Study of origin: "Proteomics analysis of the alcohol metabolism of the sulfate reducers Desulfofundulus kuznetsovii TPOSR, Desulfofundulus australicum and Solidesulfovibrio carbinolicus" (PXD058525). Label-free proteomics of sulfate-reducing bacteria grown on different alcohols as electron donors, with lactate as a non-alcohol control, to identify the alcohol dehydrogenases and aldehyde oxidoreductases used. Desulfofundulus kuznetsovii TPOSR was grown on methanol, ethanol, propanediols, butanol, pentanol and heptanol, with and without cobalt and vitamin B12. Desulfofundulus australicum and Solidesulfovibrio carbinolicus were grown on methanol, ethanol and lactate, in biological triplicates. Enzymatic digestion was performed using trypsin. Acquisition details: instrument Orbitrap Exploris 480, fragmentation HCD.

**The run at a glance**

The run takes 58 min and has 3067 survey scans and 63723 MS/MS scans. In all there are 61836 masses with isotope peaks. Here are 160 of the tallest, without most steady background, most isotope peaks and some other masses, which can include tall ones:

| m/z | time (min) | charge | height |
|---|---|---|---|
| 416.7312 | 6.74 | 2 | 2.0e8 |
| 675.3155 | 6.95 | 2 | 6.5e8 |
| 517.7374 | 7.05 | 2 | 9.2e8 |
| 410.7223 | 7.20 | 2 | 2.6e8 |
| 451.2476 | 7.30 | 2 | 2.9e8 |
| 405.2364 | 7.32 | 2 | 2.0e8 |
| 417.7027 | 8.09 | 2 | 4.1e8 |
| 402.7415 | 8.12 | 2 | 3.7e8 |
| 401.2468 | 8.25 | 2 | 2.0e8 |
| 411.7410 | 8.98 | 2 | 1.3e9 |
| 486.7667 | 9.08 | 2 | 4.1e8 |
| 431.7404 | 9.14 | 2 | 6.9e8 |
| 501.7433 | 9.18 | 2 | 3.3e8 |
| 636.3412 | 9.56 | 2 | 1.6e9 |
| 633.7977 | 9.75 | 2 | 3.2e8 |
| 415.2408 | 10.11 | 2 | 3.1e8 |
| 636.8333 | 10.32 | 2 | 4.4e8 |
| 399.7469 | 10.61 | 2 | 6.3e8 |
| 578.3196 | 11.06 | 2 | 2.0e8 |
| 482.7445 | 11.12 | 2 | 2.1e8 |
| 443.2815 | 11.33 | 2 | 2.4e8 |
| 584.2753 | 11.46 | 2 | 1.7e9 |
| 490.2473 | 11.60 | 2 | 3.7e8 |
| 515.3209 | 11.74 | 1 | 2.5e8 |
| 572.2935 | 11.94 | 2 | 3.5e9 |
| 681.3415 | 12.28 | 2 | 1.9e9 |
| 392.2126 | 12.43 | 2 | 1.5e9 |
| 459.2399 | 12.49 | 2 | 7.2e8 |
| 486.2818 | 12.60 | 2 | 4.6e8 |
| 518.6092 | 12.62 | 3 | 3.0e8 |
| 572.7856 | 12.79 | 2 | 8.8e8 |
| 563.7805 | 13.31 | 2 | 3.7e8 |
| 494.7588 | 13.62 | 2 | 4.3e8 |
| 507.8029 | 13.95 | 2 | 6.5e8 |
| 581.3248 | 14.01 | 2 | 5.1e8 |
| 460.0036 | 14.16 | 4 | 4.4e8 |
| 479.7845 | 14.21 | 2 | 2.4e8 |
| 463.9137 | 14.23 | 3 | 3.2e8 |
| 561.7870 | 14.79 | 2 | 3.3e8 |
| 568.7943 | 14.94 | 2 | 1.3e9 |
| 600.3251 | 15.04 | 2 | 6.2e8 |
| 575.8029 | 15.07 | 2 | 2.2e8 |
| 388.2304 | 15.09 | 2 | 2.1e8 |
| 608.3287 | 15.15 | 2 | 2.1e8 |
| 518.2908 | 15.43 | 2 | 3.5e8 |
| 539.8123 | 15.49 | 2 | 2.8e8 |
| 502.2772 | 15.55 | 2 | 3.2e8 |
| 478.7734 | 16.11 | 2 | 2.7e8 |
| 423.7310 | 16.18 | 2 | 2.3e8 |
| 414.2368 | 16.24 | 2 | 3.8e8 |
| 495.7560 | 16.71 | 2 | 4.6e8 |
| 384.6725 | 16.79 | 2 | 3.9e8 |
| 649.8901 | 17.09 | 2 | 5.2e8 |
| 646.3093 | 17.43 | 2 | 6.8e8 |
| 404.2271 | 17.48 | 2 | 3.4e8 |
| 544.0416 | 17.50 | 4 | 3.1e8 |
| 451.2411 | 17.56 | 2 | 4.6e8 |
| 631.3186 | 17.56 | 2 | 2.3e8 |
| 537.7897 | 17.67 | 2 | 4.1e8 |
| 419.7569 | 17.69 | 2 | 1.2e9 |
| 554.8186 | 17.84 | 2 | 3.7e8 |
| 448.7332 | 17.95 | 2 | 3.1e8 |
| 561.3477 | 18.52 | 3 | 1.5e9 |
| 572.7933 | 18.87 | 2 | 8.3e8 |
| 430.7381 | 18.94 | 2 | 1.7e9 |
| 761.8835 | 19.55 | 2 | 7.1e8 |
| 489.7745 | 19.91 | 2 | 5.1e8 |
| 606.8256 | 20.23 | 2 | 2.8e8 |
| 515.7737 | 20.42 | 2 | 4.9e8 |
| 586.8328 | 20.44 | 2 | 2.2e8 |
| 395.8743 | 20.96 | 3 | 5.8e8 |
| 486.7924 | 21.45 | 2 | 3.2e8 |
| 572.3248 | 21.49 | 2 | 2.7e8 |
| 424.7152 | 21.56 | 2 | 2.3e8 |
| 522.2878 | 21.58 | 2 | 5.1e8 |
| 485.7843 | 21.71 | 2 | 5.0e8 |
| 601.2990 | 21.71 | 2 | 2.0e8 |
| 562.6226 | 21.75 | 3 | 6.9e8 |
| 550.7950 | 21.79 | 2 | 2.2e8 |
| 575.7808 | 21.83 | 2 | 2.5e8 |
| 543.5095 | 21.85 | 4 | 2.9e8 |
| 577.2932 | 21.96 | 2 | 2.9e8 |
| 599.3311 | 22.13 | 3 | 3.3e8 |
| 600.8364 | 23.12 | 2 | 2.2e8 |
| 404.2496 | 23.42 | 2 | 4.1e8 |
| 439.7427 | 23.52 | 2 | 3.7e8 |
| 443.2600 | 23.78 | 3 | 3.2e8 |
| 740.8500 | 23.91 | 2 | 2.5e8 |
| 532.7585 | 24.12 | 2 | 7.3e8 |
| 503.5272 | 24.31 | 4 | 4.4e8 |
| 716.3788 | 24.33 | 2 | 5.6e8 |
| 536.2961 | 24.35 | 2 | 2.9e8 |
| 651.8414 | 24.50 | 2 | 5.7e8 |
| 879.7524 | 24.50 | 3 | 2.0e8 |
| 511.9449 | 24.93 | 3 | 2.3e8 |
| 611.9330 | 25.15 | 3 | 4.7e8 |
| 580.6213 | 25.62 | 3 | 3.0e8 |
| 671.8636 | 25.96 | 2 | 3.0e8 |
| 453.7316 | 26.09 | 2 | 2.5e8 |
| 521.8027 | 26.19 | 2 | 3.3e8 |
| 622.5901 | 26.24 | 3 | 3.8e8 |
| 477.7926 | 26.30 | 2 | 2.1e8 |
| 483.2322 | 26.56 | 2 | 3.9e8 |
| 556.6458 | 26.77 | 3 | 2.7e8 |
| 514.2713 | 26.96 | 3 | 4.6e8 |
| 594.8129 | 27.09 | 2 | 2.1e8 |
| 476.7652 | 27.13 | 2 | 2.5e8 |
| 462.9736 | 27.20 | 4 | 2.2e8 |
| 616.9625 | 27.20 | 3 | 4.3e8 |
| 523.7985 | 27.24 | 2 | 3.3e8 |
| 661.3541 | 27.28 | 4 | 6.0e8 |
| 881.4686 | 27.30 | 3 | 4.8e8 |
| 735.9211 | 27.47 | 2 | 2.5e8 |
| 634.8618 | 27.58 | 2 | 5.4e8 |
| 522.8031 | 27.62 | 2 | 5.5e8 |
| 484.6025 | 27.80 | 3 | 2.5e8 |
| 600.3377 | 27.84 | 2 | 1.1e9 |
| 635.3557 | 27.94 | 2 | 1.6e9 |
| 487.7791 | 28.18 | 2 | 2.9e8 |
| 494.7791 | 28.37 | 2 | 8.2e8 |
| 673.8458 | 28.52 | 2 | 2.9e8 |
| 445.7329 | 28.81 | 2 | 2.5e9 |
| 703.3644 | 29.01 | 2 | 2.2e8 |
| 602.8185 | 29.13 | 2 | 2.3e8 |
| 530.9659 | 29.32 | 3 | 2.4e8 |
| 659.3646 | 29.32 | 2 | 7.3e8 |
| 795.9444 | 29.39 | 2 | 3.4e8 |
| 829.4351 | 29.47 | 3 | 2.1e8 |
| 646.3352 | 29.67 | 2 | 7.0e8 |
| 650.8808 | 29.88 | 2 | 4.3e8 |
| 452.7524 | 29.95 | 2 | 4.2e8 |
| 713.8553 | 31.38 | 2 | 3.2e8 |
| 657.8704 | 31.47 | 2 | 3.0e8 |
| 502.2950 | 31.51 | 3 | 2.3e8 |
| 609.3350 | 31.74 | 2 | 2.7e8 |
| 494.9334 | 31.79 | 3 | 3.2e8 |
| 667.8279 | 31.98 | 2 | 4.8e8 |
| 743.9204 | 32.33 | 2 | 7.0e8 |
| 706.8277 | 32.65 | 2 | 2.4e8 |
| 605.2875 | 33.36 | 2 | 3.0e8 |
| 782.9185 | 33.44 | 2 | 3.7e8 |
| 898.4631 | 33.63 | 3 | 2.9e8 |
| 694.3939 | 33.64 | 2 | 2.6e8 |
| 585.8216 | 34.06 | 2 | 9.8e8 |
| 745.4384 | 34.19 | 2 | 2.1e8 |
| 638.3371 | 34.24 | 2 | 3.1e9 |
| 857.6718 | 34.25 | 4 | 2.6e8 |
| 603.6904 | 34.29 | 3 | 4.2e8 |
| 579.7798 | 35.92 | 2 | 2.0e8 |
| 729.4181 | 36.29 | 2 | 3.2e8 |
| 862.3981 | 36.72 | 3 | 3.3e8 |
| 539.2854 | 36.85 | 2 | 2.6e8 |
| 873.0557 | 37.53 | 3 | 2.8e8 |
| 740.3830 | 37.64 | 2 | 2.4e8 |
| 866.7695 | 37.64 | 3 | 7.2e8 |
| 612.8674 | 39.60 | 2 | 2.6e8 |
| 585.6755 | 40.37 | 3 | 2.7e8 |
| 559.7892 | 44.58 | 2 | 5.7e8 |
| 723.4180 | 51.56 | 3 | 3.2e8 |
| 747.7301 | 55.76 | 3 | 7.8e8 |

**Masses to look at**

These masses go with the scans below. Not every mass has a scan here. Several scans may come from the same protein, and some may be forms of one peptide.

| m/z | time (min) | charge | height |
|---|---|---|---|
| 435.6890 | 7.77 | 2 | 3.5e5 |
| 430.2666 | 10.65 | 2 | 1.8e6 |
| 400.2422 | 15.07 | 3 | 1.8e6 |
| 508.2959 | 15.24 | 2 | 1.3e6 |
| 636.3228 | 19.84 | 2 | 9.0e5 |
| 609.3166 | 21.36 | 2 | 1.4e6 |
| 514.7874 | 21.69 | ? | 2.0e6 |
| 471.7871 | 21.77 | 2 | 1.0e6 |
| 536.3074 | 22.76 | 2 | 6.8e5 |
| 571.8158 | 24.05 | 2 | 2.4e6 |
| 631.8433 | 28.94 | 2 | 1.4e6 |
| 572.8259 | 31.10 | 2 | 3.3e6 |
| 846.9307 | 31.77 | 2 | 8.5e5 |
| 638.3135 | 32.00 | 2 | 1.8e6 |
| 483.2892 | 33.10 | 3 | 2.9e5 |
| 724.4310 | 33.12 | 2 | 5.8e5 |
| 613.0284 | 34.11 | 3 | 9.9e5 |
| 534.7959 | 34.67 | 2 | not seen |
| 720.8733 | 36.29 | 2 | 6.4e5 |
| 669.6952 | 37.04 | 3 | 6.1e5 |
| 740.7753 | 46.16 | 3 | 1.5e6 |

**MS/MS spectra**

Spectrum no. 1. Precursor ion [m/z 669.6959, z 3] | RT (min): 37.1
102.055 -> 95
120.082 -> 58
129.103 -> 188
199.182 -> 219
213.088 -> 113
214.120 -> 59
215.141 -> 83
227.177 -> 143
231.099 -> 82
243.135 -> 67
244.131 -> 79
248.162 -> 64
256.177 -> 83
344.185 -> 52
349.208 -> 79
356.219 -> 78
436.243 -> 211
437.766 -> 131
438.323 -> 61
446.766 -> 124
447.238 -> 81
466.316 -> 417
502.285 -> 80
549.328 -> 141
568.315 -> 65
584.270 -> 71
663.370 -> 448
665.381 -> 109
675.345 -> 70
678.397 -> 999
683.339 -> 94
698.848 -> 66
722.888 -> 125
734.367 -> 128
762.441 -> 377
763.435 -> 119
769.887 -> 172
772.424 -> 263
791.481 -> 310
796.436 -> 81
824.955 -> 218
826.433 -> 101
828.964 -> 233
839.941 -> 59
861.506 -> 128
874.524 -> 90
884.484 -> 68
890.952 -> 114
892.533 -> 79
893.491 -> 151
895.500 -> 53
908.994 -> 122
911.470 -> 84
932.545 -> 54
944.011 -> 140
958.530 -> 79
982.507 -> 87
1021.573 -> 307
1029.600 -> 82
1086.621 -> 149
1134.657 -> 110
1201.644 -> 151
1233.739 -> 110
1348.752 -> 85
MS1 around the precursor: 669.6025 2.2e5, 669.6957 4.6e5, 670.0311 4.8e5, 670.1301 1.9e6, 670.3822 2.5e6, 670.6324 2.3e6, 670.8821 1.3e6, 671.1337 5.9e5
Fragment matches: 447.238 y4; 675.345 y6; 911.470 y8; 982.507 y9; 698.848 y13++; 734.367 y14++; 769.887 y15++; 826.433 y16++; 890.952 y17++; 227.177 b2; 356.219 b3; 199.182 a2; 102.055 imm. E
Interpretation: LLELAADEGIAHVLDGTNR
Match probability: 90%
Alternatives: none close
From: ATP-dependent sacrificial sulfur transferase LarE (larE, A0A4V0YQQ0, Solidesulfovibrio carbinolicus)

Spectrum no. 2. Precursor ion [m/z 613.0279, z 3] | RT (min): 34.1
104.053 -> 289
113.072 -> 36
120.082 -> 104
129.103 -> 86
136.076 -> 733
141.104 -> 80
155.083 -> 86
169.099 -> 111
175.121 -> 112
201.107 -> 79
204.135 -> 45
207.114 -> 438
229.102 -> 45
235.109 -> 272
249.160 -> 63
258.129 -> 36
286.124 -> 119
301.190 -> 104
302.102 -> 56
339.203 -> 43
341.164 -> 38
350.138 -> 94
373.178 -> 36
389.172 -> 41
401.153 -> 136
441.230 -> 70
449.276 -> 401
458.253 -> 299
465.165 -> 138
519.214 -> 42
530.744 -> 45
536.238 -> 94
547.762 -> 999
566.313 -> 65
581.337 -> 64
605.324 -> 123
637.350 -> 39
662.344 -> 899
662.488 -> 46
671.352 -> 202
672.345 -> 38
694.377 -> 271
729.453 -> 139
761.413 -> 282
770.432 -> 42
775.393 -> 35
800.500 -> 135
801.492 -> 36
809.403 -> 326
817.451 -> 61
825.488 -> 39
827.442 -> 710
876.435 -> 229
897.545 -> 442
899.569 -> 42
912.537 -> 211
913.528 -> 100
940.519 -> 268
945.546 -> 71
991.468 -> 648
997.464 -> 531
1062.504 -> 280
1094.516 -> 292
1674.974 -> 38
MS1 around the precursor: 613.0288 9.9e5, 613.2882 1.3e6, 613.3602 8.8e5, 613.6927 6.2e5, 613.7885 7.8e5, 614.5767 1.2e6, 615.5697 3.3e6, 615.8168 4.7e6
Fragment matches: none made
Interpretation: no peptide assigned
Several fragments fit a peptide of similar m/z: YADDVGFPWR, charge 2, m/z 613.29; its peaks: 175.121 y1; 235.109 b2; 350.138 b3; 458.253 y3; 465.165 b4; 662.344 y5; 761.413 y6; 876.435 y7; 991.468 y8; 1062.504 y9

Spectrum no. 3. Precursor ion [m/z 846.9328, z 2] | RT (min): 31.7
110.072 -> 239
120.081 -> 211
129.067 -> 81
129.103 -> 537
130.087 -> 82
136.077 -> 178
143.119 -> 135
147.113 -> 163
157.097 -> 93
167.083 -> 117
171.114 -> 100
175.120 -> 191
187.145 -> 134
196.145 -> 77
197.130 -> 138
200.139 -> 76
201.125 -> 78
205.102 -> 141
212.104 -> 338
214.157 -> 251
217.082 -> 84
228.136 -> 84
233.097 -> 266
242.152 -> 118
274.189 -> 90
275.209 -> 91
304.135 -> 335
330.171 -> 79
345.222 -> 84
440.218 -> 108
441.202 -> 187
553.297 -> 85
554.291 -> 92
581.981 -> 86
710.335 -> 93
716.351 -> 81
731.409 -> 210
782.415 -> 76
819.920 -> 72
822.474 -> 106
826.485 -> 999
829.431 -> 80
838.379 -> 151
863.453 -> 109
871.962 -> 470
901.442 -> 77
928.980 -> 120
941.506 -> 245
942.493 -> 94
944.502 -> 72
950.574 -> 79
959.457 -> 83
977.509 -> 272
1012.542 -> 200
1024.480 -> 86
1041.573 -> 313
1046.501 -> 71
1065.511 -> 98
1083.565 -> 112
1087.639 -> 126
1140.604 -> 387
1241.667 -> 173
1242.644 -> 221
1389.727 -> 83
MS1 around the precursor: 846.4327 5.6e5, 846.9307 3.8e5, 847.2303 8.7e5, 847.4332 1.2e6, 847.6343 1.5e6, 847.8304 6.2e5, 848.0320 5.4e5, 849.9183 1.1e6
Fragment matches: 175.120 y1; 274.189 y2; 345.222 y3; 826.485 y8; 941.506 y9; 1012.542 y10; 1083.565 y11; 1140.604 y12; 1241.667 y13; 233.097 b2; 304.135 b3; 205.102 a2; 553.297 internal PGDVIA; 120.081 imm. F
Interpretation: TMAFTGAADPGDVIAVR with an M+1 precursor
Match probability: 99%
Alternatives: none close
From: Laccase domain-containing protein (C3Y92_11190, A0A4V0YQW8, Solidesulfovibrio carbinolicus)

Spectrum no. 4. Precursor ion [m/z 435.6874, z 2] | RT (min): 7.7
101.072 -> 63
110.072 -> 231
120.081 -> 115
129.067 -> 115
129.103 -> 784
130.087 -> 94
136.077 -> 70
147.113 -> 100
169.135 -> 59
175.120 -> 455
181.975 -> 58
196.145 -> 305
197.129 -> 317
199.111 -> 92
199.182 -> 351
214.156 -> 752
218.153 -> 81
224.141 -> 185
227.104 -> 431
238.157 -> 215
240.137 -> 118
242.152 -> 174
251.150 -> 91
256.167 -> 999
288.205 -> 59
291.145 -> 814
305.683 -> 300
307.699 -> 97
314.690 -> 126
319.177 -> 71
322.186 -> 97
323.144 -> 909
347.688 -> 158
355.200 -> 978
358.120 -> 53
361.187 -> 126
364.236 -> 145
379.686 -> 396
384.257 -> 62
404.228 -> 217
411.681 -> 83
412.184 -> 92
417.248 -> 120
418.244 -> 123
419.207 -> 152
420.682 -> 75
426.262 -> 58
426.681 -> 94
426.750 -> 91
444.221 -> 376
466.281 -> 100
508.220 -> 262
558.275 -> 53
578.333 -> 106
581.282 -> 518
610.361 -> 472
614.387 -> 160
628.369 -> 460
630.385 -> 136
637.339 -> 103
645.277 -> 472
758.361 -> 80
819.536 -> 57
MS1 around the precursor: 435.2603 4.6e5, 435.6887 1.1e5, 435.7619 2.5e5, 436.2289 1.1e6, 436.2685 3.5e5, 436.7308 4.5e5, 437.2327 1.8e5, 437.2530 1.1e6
Fragment matches: none made
Interpretation: unidentified

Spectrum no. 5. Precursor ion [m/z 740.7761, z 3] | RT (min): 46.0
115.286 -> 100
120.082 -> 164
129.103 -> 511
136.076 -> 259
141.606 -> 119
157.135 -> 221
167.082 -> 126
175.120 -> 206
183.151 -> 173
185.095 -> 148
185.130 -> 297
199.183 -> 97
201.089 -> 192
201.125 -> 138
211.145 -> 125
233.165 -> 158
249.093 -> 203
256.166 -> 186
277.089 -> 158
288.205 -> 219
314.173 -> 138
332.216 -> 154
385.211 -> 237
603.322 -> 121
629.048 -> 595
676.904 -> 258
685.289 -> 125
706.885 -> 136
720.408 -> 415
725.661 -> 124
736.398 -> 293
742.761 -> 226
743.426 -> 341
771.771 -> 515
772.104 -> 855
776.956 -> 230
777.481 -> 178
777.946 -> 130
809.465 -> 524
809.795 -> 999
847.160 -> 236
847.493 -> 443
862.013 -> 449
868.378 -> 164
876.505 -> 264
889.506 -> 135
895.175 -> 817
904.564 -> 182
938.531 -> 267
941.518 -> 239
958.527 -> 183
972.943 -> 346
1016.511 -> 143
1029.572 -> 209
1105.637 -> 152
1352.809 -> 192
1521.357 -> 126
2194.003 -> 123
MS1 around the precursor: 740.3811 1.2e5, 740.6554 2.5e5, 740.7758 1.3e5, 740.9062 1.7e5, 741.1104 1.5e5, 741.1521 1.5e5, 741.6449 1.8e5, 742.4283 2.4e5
Fragment matches: 175.120 y1; 288.205 y2; 958.527 y9; 1029.572 y10; 1352.809 y13; 676.904 y13++; 720.408 y14++; 776.956 y15++; 862.013 y17++; 185.130 b2; 256.166 b3; 385.211 b4; 941.518 y9-NH3; 157.135 a2; 314.173 internal LAE
Interpretation: ALAELGIISPLLAAGIGKEDIR
Match probability: 99%
Alternatives: none close
From: ATP-dependent sacrificial sulfur transferase LarE (larE, A0A4V0YQQ0, Solidesulfovibrio carbinolicus)

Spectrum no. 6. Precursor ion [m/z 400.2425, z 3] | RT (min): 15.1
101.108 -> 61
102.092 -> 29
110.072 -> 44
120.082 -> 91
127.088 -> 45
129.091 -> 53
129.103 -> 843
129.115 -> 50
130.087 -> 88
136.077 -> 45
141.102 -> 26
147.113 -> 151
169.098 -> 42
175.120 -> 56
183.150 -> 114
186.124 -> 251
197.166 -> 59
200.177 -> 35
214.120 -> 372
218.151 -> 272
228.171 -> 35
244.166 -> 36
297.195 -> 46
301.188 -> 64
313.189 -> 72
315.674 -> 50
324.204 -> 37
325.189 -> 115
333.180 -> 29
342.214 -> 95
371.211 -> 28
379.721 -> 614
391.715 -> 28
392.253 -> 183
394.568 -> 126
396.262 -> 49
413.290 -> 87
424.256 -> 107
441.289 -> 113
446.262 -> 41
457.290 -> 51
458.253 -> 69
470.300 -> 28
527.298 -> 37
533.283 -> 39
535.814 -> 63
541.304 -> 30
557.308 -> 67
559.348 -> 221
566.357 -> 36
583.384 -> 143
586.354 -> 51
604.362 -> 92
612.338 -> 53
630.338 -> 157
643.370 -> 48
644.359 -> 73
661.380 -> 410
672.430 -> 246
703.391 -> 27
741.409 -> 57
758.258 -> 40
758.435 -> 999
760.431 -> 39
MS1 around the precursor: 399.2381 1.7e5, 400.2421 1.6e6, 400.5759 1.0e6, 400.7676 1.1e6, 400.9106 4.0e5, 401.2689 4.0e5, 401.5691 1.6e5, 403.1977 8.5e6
Fragment matches: 147.113 y1; 301.188 y3; 457.290 y4; 604.362 y5; 661.380 y6; 758.435 y7; 379.721 y7++; 535.814 y10++; 228.171 b2; 342.214 b3; 129.103 y1-H2O; 130.087 y1-NH3; 186.124 y2-H2O; 644.359 y6-NH3; 741.409 y7-NH3; 371.211 y7-NH3++; 527.298 y10-NH3++; 324.204 b3-H2O; 325.189 b3-NH3; 424.256 b4-NH3; 101.108 a1; 200.177 a2; 394.568 precursor-NH3+++; 214.120 internal VN; 313.189 internal VNV; 458.253 internal PGFR; 120.082 imm. F; 129.115 imm. R
Interpretation: KVNVPGFRPGK
Match probability: 99%
Alternatives: none close
From: Trigger factor (tig, A0A1M6IYP4, Desulfofundulus thermosubterraneus)

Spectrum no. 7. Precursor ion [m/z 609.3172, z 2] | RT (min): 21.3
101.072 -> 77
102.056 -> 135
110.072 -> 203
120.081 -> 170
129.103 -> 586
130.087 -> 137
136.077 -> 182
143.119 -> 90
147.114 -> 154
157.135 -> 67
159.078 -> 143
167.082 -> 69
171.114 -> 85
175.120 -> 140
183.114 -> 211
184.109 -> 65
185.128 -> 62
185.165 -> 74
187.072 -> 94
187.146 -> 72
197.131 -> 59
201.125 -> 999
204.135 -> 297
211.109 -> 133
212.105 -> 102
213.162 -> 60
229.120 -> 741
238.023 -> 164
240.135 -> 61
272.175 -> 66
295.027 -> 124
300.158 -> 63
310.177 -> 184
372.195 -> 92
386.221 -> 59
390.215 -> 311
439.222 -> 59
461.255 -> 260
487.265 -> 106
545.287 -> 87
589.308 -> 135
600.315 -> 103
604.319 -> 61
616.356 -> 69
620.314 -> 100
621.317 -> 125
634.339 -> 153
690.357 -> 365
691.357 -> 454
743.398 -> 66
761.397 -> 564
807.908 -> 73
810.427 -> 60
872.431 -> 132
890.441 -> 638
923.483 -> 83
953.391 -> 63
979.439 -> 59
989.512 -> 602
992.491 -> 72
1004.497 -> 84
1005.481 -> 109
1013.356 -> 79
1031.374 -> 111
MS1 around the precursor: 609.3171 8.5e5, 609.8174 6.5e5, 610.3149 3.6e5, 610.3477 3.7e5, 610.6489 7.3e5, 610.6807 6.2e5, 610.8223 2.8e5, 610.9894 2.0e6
Fragment matches: 147.114 y1; 204.135 y2; 390.215 y3; 461.255 y4; 589.308 y5; 690.357 y6; 761.397 y7; 890.441 y8; 989.512 y9; 229.120 b2; 129.103 y1-H2O; 130.087 y1-NH3; 372.195 y7-H2O++; 872.431 y8-H2O; 211.109 b2-H2O; 310.177 b3-H2O; 439.222 b4-H2O; 102.056 a1; 201.125 a2; 600.315 precursor-H2O++; 300.158 internal VEA; 101.072 imm. Q
Interpretation: EVVEATQAWGK
Match probability: 99%
Alternatives: none close
From: L,D-TPase catalytic domain-containing protein (C3Y92_19920, A0A4V0YRD1, Solidesulfovibrio carbinolicus)

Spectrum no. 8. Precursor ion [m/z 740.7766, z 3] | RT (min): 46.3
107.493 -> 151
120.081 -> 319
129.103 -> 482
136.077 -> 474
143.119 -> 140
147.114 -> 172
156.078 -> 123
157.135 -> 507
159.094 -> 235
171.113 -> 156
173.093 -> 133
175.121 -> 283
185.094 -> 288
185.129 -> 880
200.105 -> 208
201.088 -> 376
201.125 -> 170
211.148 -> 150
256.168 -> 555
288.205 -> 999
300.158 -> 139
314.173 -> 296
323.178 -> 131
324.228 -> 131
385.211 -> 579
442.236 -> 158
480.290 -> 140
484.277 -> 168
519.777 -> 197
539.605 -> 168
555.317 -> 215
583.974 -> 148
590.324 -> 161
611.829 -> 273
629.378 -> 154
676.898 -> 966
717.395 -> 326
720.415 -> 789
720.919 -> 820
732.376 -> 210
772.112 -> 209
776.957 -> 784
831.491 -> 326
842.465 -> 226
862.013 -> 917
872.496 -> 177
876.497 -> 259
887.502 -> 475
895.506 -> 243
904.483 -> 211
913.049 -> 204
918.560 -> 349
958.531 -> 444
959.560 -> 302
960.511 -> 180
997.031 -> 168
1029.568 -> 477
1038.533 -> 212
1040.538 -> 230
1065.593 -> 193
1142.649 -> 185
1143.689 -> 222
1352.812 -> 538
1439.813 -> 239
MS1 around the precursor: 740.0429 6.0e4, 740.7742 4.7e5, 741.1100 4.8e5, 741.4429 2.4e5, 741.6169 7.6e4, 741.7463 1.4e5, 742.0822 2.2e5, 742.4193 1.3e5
The same precursor as scan 5 and at about the same time. The peaks in common include that scan's y2, y9, y10, y13, y13++, y14++, y15++ and y17++.
Fragment matches: 175.121 y1; 288.205 y2; 717.395 y6; 887.502 y8; 958.531 y9; 1029.568 y10; 1142.649 y11; 1352.812 y13; 676.898 y13++; 1439.813 y14; 720.415 y14++; 776.957 y15++; 862.013 y17++; 918.560 y18++; 185.129 b2; 256.168 b3; 385.211 b4; 555.317 b6; 480.290 b5-H2O; 157.135 a2; 143.119 internal LG-CO; 171.113 internal LG; 173.093 internal AE-CO; 185.094 internal SP; 200.105 internal AAG; 201.088 internal AE; 201.125 internal IS; 300.158 internal ELG; 314.173 internal LAE; 324.228 internal PLL; 720.919 y14++ M+1
Interpretation: ALAELGIISPLLAAGIGKEDIR
Match probability: 99%
Alternatives: none close
From: ATP-dependent sacrificial sulfur transferase LarE (larE, A0A4V0YQQ0, Solidesulfovibrio carbinolicus)

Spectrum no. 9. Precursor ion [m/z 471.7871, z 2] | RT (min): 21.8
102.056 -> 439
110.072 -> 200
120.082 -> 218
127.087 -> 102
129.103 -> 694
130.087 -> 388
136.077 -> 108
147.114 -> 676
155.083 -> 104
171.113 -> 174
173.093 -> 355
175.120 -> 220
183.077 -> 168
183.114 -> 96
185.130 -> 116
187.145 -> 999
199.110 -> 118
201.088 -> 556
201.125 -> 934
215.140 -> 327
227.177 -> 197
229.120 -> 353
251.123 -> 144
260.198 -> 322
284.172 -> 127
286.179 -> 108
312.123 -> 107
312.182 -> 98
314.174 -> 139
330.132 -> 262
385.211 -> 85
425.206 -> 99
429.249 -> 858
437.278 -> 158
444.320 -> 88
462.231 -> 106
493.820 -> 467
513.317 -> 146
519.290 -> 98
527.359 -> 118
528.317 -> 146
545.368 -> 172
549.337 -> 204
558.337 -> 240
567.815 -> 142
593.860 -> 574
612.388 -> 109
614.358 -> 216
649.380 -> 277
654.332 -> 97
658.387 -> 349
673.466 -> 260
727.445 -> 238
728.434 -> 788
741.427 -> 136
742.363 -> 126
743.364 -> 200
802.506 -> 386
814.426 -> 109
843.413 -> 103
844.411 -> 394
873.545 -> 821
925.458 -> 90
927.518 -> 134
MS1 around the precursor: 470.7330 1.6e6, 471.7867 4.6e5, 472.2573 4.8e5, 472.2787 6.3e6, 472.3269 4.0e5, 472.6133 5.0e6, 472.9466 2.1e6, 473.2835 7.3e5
Fragment matches: 147.114 y1; 429.249 y5; 528.317 y6; 728.434 y8; 215.140 b2; 129.103 y1-H2O; 130.087 y1-NH3; 187.145 a2
Interpretation: TLSLVPAGGK
Match probability: 75%
Alternatives: none close
From: L,D-TPase catalytic domain-containing protein (C3Y92_19920, A0A4V0YRD1, Solidesulfovibrio carbinolicus), if the peptide is right
Looks chimeric with: VEAELAEKTAILK, charge 3, m/z 472.28; its peaks: 229.120 b2; 260.198 y2; 444.320 y4; 545.368 y5; 673.466 y6; 742.363 b7; 802.506 y7; 873.545 y8

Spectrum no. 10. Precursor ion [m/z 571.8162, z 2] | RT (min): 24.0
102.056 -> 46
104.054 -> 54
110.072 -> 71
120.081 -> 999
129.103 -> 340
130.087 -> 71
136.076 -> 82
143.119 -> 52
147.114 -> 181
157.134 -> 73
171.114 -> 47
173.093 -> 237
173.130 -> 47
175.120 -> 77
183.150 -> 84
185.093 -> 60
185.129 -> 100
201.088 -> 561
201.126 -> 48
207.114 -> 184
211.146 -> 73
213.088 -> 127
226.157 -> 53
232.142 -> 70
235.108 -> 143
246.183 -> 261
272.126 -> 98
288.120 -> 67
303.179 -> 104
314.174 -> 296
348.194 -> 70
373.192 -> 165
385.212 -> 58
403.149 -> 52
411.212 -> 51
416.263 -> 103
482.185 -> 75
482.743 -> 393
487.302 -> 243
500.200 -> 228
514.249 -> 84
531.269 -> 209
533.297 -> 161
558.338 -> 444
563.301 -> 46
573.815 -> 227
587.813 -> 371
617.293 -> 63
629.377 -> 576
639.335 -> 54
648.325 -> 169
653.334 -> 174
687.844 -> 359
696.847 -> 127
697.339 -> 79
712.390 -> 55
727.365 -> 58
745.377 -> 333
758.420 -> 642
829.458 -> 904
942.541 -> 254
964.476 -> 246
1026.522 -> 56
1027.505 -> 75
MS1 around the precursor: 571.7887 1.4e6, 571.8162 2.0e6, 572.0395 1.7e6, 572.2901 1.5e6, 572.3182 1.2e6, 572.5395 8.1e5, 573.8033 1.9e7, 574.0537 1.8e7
Fragment matches: 175.120 y1; 232.142 y2; 303.179 y3; 416.263 y4; 487.302 y5; 558.338 y6; 629.377 y7; 758.420 y8; 829.458 y9; 942.541 y10; 201.088 b2; 314.174 b3; 385.212 b4; 514.249 b5; 727.365 b8; 173.093 a2; 563.301 precursor-NH3++; 272.126 internal AEA; 102.056 imm. E
Interpretation: AEIAEAAALAGR
Match probability: 99%
Alternatives: none close
From: ATP-dependent sacrificial sulfur transferase LarE (larE, A0A4V0YQQ0, Solidesulfovibrio carbinolicus)
Looks chimeric with: AYIAHRHDPLMSFPDTADVK, charge 4, m/z 571.79; its peaks: 147.114 y1; 235.108 b2; 246.183 y2; 348.194 b3; 533.297 y5; 648.325 y6; 712.390 b6; 745.377 y7; 964.476 b8

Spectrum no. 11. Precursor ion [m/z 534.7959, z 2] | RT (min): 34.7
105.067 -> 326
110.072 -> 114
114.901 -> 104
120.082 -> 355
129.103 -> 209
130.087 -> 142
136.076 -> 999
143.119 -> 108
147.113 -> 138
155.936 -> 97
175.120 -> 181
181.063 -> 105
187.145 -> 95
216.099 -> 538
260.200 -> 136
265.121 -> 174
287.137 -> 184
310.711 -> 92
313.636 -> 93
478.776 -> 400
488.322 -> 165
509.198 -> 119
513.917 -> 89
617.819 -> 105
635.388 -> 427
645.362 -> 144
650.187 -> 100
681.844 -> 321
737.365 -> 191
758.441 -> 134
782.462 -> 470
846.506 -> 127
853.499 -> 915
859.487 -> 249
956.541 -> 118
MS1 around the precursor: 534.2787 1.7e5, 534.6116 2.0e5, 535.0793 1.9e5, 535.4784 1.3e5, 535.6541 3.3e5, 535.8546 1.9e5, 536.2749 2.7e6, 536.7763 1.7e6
Fragment matches: 175.120 y1; 488.322 y4; 635.388 y5; 782.462 y6; 853.499 y7; 216.099 b2; 287.137 b3; 120.082 imm. F
Interpretation: SQAFFLLSR
Match probability: 99%
Alternatives: none close
From: L,D-TPase catalytic domain-containing protein (C3Y92_19920, A0A4V0YRD1, Solidesulfovibrio carbinolicus)

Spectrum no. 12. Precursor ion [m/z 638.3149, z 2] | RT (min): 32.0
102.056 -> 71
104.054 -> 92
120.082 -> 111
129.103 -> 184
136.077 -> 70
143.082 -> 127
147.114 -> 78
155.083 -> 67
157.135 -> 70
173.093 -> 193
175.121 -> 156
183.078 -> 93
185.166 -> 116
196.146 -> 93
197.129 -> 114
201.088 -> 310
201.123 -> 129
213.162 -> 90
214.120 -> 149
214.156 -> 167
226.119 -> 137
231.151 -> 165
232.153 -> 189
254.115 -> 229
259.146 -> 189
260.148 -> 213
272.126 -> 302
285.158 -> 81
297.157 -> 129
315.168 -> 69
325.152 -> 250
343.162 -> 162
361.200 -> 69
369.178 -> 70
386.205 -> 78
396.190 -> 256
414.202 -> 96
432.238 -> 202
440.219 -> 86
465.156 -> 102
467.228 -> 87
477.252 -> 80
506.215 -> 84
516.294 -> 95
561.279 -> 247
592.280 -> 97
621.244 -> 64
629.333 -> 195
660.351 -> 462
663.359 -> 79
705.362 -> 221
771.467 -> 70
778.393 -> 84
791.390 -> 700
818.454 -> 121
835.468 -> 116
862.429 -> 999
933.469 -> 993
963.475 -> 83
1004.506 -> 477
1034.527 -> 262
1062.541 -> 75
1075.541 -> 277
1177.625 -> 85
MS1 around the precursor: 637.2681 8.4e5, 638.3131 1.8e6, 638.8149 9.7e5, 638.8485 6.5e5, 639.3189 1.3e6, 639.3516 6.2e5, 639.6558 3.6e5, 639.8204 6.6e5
Fragment matches: 175.121 y1; 361.200 y2; 432.238 y3; 561.279 y4; 660.351 y5; 791.390 y6; 862.429 y7; 933.469 y8; 1004.506 y9; 1075.541 y10; 201.088 b2; 272.126 b3; 343.162 b4; 414.202 b5; 183.078 b2-H2O; 254.115 b3-H2O; 325.152 b4-H2O; 396.190 b5-H2O; 102.056 a1; 173.093 a2; 315.168 a4; 386.205 a5; 143.082 internal AA; 214.120 internal AAA; 285.158 internal AAAA; 104.054 imm. M
Interpretation: EAAAAAMVEAWR
Match probability: 99%
Alternatives: none close
From: L,D-TPase catalytic domain-containing protein (C3Y92_19920, A0A4V0YRD1, Solidesulfovibrio carbinolicus)
Looks chimeric with: QITDLLDAAGMK, charge 2, m/z 638.34; its peaks: 147.114 y1; 477.252 y5; 592.280 y6; 705.362 y7; 818.454 y8; 1034.527 y10

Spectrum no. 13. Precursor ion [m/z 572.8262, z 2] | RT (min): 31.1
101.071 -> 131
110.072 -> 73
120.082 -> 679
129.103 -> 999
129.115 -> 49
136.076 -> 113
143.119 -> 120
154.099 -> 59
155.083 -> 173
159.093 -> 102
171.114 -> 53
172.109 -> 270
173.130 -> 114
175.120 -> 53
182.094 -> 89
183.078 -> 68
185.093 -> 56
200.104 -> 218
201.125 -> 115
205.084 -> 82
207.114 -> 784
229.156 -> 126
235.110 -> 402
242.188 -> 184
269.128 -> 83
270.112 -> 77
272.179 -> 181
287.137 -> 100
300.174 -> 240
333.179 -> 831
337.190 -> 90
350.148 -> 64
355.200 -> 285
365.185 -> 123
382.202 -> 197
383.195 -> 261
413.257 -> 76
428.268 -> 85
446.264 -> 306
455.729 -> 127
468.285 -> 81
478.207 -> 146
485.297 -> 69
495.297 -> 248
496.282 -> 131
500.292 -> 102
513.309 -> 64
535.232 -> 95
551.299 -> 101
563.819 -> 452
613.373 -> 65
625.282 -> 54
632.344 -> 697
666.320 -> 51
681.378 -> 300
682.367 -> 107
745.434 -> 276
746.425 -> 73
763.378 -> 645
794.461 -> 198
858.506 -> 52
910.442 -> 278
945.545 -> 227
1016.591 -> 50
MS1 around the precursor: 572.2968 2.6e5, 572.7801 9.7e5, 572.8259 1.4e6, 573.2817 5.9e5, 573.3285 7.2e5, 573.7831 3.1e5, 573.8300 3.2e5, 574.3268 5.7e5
Fragment matches: 205.084 y2; 333.179 y3; 446.264 y4; 632.344 y5; 745.434 y6; 858.506 y7; 945.545 y8; 1016.591 y9; 200.104 b2; 287.137 b3; 513.309 b5; 182.094 b2-H2O; 183.078 b2-NH3; 269.128 b3-H2O; 270.112 b3-NH3; 383.195 b4-NH3; 495.297 b5-H2O; 496.282 b5-NH3; 681.378 b6-H2O; 682.367 b6-NH3; 794.461 b7-H2O; 101.071 a1; 172.109 a2; 563.819 precursor-H2O++; 173.130 internal SL-CO; 201.125 internal SL; 242.188 internal IK; 272.179 internal IW-CO; 300.174 internal IW; 413.257 internal LIW; 428.268 internal WIK; 500.292 internal SLIW; 159.093 imm. W
Interpretation: QASLIWIKGE
Match probability: 99%
Alternatives: none close
From: Laccase domain-containing protein (C3Y92_11190, A0A4V0YQW8, Solidesulfovibrio carbinolicus)
Looks chimeric with: SFFPDHQGPL, charge 2, m/z 572.78; its peaks: 229.156 y2; 235.110 b2; 551.299 y5; 666.320 y6; 763.378 y7; 910.442 y8

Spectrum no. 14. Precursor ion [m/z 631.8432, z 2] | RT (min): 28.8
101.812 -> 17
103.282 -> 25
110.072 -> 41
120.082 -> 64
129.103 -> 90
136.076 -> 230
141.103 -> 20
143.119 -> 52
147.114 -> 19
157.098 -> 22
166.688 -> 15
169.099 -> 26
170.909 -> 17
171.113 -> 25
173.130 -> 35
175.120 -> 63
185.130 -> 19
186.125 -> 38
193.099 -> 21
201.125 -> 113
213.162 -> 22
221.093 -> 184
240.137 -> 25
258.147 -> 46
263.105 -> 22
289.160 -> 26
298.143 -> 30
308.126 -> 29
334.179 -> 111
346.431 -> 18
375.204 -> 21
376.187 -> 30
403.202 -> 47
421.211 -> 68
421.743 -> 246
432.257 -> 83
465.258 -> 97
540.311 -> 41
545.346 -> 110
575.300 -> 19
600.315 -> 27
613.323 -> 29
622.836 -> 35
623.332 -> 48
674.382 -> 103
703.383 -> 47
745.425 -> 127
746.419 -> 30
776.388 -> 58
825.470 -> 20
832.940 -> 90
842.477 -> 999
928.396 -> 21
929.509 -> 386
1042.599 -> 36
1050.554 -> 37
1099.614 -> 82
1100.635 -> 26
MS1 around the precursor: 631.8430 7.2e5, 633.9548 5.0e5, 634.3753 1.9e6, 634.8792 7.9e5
Fragment matches: 175.120 y1; 432.257 y4; 545.346 y5; 674.382 y6; 745.425 y7; 842.477 y8; 421.743 y8++; 929.509 y9; 465.258 y9++; 1042.599 y10; 1099.614 y11; 221.093 b2; 334.179 b3; 421.211 b4; 403.202 b4-H2O; 193.099 a2; 622.836 precursor-H2O++; 623.332 precursor-NH3++; 141.103 internal PA-CO; 143.119 internal GL-CO; 169.099 internal PA; 171.113 internal GL; 173.130 internal LS-CO; 201.125 internal LS; 240.137 internal GLS-H2O; 258.147 internal GLS; 298.143 internal PAE; 136.076 imm. Y
Interpretation: YGLSPAELSAVR
Match probability: 99%
Alternatives: none close
From: Laccase domain-containing protein (C3Y92_11190, A0A4V0YQW8, Solidesulfovibrio carbinolicus)

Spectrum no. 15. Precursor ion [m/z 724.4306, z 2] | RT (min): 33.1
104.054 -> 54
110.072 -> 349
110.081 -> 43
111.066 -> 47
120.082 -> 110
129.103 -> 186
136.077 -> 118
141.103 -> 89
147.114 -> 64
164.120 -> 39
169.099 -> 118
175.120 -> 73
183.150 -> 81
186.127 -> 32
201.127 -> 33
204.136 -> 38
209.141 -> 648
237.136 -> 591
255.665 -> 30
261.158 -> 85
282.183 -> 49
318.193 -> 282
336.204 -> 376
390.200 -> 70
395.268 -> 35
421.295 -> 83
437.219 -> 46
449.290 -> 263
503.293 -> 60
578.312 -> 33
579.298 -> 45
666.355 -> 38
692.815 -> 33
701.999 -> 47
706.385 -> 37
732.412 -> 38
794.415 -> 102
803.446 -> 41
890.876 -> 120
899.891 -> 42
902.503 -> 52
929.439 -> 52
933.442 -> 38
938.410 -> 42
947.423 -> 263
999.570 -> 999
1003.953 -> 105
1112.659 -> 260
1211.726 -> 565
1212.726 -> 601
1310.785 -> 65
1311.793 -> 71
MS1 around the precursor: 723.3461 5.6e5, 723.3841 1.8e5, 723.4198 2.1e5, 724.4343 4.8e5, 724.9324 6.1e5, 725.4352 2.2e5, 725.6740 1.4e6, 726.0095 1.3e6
Fragment matches: 175.120 y1; 732.412 y6; 803.446 y7; 902.503 y8; 999.570 y9; 1112.659 y10; 1211.726 y11; 1310.785 y12; 237.136 b2; 336.204 b3; 449.290 b4; 318.193 b3-H2O; 209.141 a2; 421.295 a4; 110.072 imm. H; 120.082 imm. F; 1212.726 y11 M+1; 1311.793 y12 M+1
Interpretation: HVVLPVAFPEALR
Match probability: 99%
Alternatives: none close
From: ATP-dependent sacrificial sulfur transferase LarE (larE, A0A4V0YQQ0, Solidesulfovibrio carbinolicus)

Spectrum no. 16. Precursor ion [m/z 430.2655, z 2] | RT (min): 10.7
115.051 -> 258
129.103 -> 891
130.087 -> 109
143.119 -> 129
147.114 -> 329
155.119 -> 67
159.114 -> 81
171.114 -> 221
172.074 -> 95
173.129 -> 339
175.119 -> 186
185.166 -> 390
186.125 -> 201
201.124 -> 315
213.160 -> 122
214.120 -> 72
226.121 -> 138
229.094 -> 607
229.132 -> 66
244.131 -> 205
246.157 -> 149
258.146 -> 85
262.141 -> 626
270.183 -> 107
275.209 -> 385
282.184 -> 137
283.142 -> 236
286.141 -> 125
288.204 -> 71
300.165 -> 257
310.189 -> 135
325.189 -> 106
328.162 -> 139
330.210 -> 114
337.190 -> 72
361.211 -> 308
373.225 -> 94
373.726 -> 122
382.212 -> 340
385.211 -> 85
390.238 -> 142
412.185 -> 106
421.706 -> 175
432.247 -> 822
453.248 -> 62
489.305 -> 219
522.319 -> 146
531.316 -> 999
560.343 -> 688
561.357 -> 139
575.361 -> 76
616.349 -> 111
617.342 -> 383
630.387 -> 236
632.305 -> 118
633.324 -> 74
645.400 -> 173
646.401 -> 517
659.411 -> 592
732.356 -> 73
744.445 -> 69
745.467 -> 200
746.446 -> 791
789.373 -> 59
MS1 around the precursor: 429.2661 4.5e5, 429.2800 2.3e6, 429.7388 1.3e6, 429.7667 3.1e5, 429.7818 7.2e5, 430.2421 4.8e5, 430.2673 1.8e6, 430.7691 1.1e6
Fragment matches: 147.114 y1; 275.209 y2; 390.238 y3; 489.305 y4; 560.343 y5; 659.411 y6; 330.210 y6++; 746.446 y7; 373.726 y7++; 201.124 b2; 129.103 y1-H2O; 130.087 y1-NH3; 282.184 b3-H2O; 173.129 a2; 258.146 internal SVA; 270.183 internal VAV; 286.141 internal AVD; 385.211 internal VAVD
Interpretation: LSVAVDKK
Match probability: 90%
Alternatives: none close
From: L,D-TPase catalytic domain-containing protein (C3Y92_19920, A0A4V0YRD1, Solidesulfovibrio carbinolicus)

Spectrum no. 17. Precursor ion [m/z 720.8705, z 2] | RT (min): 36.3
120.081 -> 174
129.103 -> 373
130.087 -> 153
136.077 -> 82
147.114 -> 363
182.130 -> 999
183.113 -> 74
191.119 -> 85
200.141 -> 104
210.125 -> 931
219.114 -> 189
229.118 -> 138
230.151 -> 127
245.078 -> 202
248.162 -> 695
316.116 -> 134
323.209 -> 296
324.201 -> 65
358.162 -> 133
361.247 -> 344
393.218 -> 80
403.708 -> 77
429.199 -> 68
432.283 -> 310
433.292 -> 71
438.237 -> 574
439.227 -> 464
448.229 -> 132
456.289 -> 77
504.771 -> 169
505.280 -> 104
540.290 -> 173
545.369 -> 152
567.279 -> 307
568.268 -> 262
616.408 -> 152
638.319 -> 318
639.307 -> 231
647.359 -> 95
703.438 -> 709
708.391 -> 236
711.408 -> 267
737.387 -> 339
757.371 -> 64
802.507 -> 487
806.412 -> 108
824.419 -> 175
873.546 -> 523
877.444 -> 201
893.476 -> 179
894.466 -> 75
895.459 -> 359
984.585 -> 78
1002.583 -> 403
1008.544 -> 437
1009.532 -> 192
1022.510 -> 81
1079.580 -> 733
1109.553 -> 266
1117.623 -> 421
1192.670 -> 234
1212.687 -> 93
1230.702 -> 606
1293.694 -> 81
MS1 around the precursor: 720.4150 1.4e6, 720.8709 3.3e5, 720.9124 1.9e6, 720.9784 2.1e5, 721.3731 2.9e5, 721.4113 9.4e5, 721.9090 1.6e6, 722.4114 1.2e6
Fragment matches: 393.218 y3; 708.391 y6; 893.476 y8; 1022.510 y9; 1109.553 y10; 1293.694 y12; 219.114 b2; 638.319 y12-H2O++; 191.119 a2; 120.081 imm. F
Interpretation: FAISEGQPFAAFR
Match probability: 90%
Alternatives: none close
From: L,D-TPase catalytic domain-containing protein (C3Y92_19920, A0A4V0YRD1, Solidesulfovibrio carbinolicus)

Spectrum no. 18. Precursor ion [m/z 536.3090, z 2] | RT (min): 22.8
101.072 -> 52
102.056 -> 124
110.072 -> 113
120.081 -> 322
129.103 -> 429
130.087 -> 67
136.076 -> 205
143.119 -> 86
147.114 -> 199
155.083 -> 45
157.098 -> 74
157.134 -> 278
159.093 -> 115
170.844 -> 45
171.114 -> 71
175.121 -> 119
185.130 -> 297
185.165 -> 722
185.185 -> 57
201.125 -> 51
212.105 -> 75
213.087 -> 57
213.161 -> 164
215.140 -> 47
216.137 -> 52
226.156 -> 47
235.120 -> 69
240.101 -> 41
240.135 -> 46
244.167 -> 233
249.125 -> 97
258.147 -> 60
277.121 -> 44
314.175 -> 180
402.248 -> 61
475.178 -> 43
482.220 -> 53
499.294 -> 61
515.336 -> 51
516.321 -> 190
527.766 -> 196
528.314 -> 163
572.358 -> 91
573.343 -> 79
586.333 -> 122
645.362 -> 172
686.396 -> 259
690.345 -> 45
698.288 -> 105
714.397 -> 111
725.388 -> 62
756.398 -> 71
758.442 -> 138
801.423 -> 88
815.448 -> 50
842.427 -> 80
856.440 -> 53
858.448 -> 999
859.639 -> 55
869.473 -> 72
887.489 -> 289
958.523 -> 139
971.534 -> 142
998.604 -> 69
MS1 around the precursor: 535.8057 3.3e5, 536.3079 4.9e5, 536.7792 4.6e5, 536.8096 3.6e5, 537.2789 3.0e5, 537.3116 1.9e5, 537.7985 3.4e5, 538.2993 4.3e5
Fragment matches: 147.114 y1; 516.321 y5; 645.362 y6; 758.442 y7; 887.489 y8; 958.523 y9; 185.130 b2; 314.175 b3; 129.103 y1-H2O; 130.087 y1-NH3; 258.147 y2-NH3; 499.294 y5-NH3; 869.473 y8-H2O; 157.134 a2; 101.072 imm. Q; 102.056 imm. E
Interpretation: LAELEGALQK
Match probability: 95%
Alternatives: none close

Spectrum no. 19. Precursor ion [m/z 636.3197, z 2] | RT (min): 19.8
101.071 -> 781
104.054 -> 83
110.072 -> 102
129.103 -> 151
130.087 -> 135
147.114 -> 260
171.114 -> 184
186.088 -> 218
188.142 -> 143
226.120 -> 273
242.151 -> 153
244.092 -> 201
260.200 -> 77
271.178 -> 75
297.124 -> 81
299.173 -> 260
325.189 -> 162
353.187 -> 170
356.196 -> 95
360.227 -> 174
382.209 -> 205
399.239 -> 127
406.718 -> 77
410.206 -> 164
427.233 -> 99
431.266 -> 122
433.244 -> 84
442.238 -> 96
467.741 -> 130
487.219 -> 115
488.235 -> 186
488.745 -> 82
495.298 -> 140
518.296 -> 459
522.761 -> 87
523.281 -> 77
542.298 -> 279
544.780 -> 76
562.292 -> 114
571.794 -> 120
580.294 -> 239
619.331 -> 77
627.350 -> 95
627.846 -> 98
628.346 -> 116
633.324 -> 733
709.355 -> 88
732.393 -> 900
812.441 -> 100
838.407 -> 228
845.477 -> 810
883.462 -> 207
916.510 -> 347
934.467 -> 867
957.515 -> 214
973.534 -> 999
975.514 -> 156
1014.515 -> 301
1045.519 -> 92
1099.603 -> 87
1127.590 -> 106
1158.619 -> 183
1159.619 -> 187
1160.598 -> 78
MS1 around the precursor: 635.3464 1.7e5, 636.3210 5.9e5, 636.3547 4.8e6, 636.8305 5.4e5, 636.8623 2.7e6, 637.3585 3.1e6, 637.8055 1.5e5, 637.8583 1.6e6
Fragment matches: 147.114 y1; 260.200 y2; 957.515 y9; 571.794 y11++; 244.092 b2; 129.103 y1-H2O; 130.087 y1-NH3; 883.462 y8-NH3; 442.238 y8-NH3++; 297.124 b3-H2O; 101.071 imm. Q
Interpretation: ENAGPENAQTLK
Match probability: 30%
Alternatives: DQAPAVLEADSR, probability 30%
Looks chimeric with: LGQGALVDSANVK, charge 2, m/z 636.35; its peaks: 171.114 b2; 299.173 b3; 356.196 b4; 360.227 y3; 427.233 b5; 431.266 y4; 518.296 y5; 633.324 y6; 732.393 y7; 845.477 y8; 916.510 y9; 973.534 y10; 1158.619 y12

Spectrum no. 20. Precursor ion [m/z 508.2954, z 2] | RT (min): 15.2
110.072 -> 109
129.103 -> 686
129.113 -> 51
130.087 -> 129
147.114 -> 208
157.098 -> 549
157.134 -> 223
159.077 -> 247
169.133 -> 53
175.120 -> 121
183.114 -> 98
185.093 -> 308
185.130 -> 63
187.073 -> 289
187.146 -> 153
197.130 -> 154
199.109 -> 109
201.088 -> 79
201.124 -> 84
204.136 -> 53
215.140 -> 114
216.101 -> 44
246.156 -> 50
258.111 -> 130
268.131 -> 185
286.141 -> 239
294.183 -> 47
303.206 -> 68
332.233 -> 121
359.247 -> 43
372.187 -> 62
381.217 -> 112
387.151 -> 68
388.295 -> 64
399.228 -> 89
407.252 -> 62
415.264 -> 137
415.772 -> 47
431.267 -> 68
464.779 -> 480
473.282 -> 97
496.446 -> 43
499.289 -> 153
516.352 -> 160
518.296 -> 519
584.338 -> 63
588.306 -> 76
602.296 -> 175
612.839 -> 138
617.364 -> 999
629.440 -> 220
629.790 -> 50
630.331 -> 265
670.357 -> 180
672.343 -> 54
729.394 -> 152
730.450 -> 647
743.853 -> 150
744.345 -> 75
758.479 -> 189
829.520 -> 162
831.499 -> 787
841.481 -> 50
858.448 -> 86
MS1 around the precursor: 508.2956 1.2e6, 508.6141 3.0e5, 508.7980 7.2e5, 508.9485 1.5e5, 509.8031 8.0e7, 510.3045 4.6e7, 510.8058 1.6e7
Fragment matches: 147.114 y1; 303.206 y3; 431.267 y4; 518.296 y5; 617.364 y6; 730.450 y7; 831.499 y8; 464.779 y9++; 185.093 b2; 286.141 b3; 399.228 b4; 129.103 y1-H2O; 130.087 y1-NH3; 407.252 y8-H2O++; 268.131 b3-H2O; 381.217 b4-H2O; 157.098 a2; 499.289 precursor-H2O++; 187.146 internal TL-CO; 197.130 internal TL-H2O; 199.109 internal PT; 215.140 internal TL; 216.101 internal SQ
Interpretation: SPTLVSQGVK
Match probability: 99%
Alternatives: none close
From: L,D-TPase catalytic domain-containing protein (C3Y92_19920, A0A4V0YRD1, Solidesulfovibrio carbinolicus)

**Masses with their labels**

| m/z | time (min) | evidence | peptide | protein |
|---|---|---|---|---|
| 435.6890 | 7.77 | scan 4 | unknown | - |
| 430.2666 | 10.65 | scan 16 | LSVAVDKK | L,D-TPase catalytic domain-containing protein (A0A4V0YRD1) |
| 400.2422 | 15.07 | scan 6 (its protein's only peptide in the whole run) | KVNVPGFRPGK | tig (rests on one peptide) |
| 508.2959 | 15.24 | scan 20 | SPTLVSQGVK | L,D-TPase catalytic domain-containing protein (A0A4V0YRD1) |
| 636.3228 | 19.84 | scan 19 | ENAGPENAQTLK (only a guess) | - |
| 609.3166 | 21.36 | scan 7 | EVVEATQAWGK | L,D-TPase catalytic domain-containing protein (A0A4V0YRD1) |
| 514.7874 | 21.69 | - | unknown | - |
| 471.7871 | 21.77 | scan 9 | TLSLVPAGGK (uncertain) | L,D-TPase catalytic domain-containing protein (A0A4V0YRD1), if the peptide is right |
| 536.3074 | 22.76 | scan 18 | LAELEGALQK | - |
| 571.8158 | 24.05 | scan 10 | AEIAEAAALAGR | larE |
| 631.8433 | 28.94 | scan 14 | YGLSPAELSAVR | Laccase domain-containing protein (A0A4V0YQW8) |
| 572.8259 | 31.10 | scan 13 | QASLIWIKGE | Laccase domain-containing protein (A0A4V0YQW8) |
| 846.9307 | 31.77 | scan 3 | TMAFTGAADPGDVIAVR with an M+1 precursor | Laccase domain-containing protein (A0A4V0YQW8) |
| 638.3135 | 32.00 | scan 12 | EAAAAAMVEAWR | L,D-TPase catalytic domain-containing protein (A0A4V0YRD1) |
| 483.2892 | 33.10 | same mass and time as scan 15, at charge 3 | HVVLPVAFPEALR | larE |
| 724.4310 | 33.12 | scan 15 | HVVLPVAFPEALR | larE |
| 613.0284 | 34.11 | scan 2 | unknown | - |
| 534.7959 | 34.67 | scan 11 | SQAFFLLSR | L,D-TPase catalytic domain-containing protein (A0A4V0YRD1) |
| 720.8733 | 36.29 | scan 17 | FAISEGQPFAAFR | L,D-TPase catalytic domain-containing protein (A0A4V0YRD1) |
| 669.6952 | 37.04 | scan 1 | LLELAADEGIAHVLDGTNR | larE |
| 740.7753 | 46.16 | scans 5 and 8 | ALAELGIISPLLAAGIGKEDIR | larE |

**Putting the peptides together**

- Scans 1, 5, 8, 10 and 15: 4 peptides of ATP-dependent sacrificial sulfur transferase LarE (larE, A0A4V0YQQ0, Solidesulfovibrio carbinolicus). These scans cover residues 73-84, 89-101, 119-137 and 149-170 of its 296 residues.
- Scans 3, 13 and 14: 3 peptides of Laccase domain-containing protein (C3Y92_11190, A0A4V0YQW8, Solidesulfovibrio carbinolicus). These scans cover residues 24-40, 138-149 and 227-236 of its 236 residues.
- Scans 7, 11, 12, 16, 17 and 20: 6 peptides of L,D-TPase catalytic domain-containing protein (C3Y92_19920, A0A4V0YRD1, Solidesulfovibrio carbinolicus). These scans cover residues 38-54, 186-196, 214-226, 265-274 and 637-648 of its 749 residues. Scan 9 may belong here too.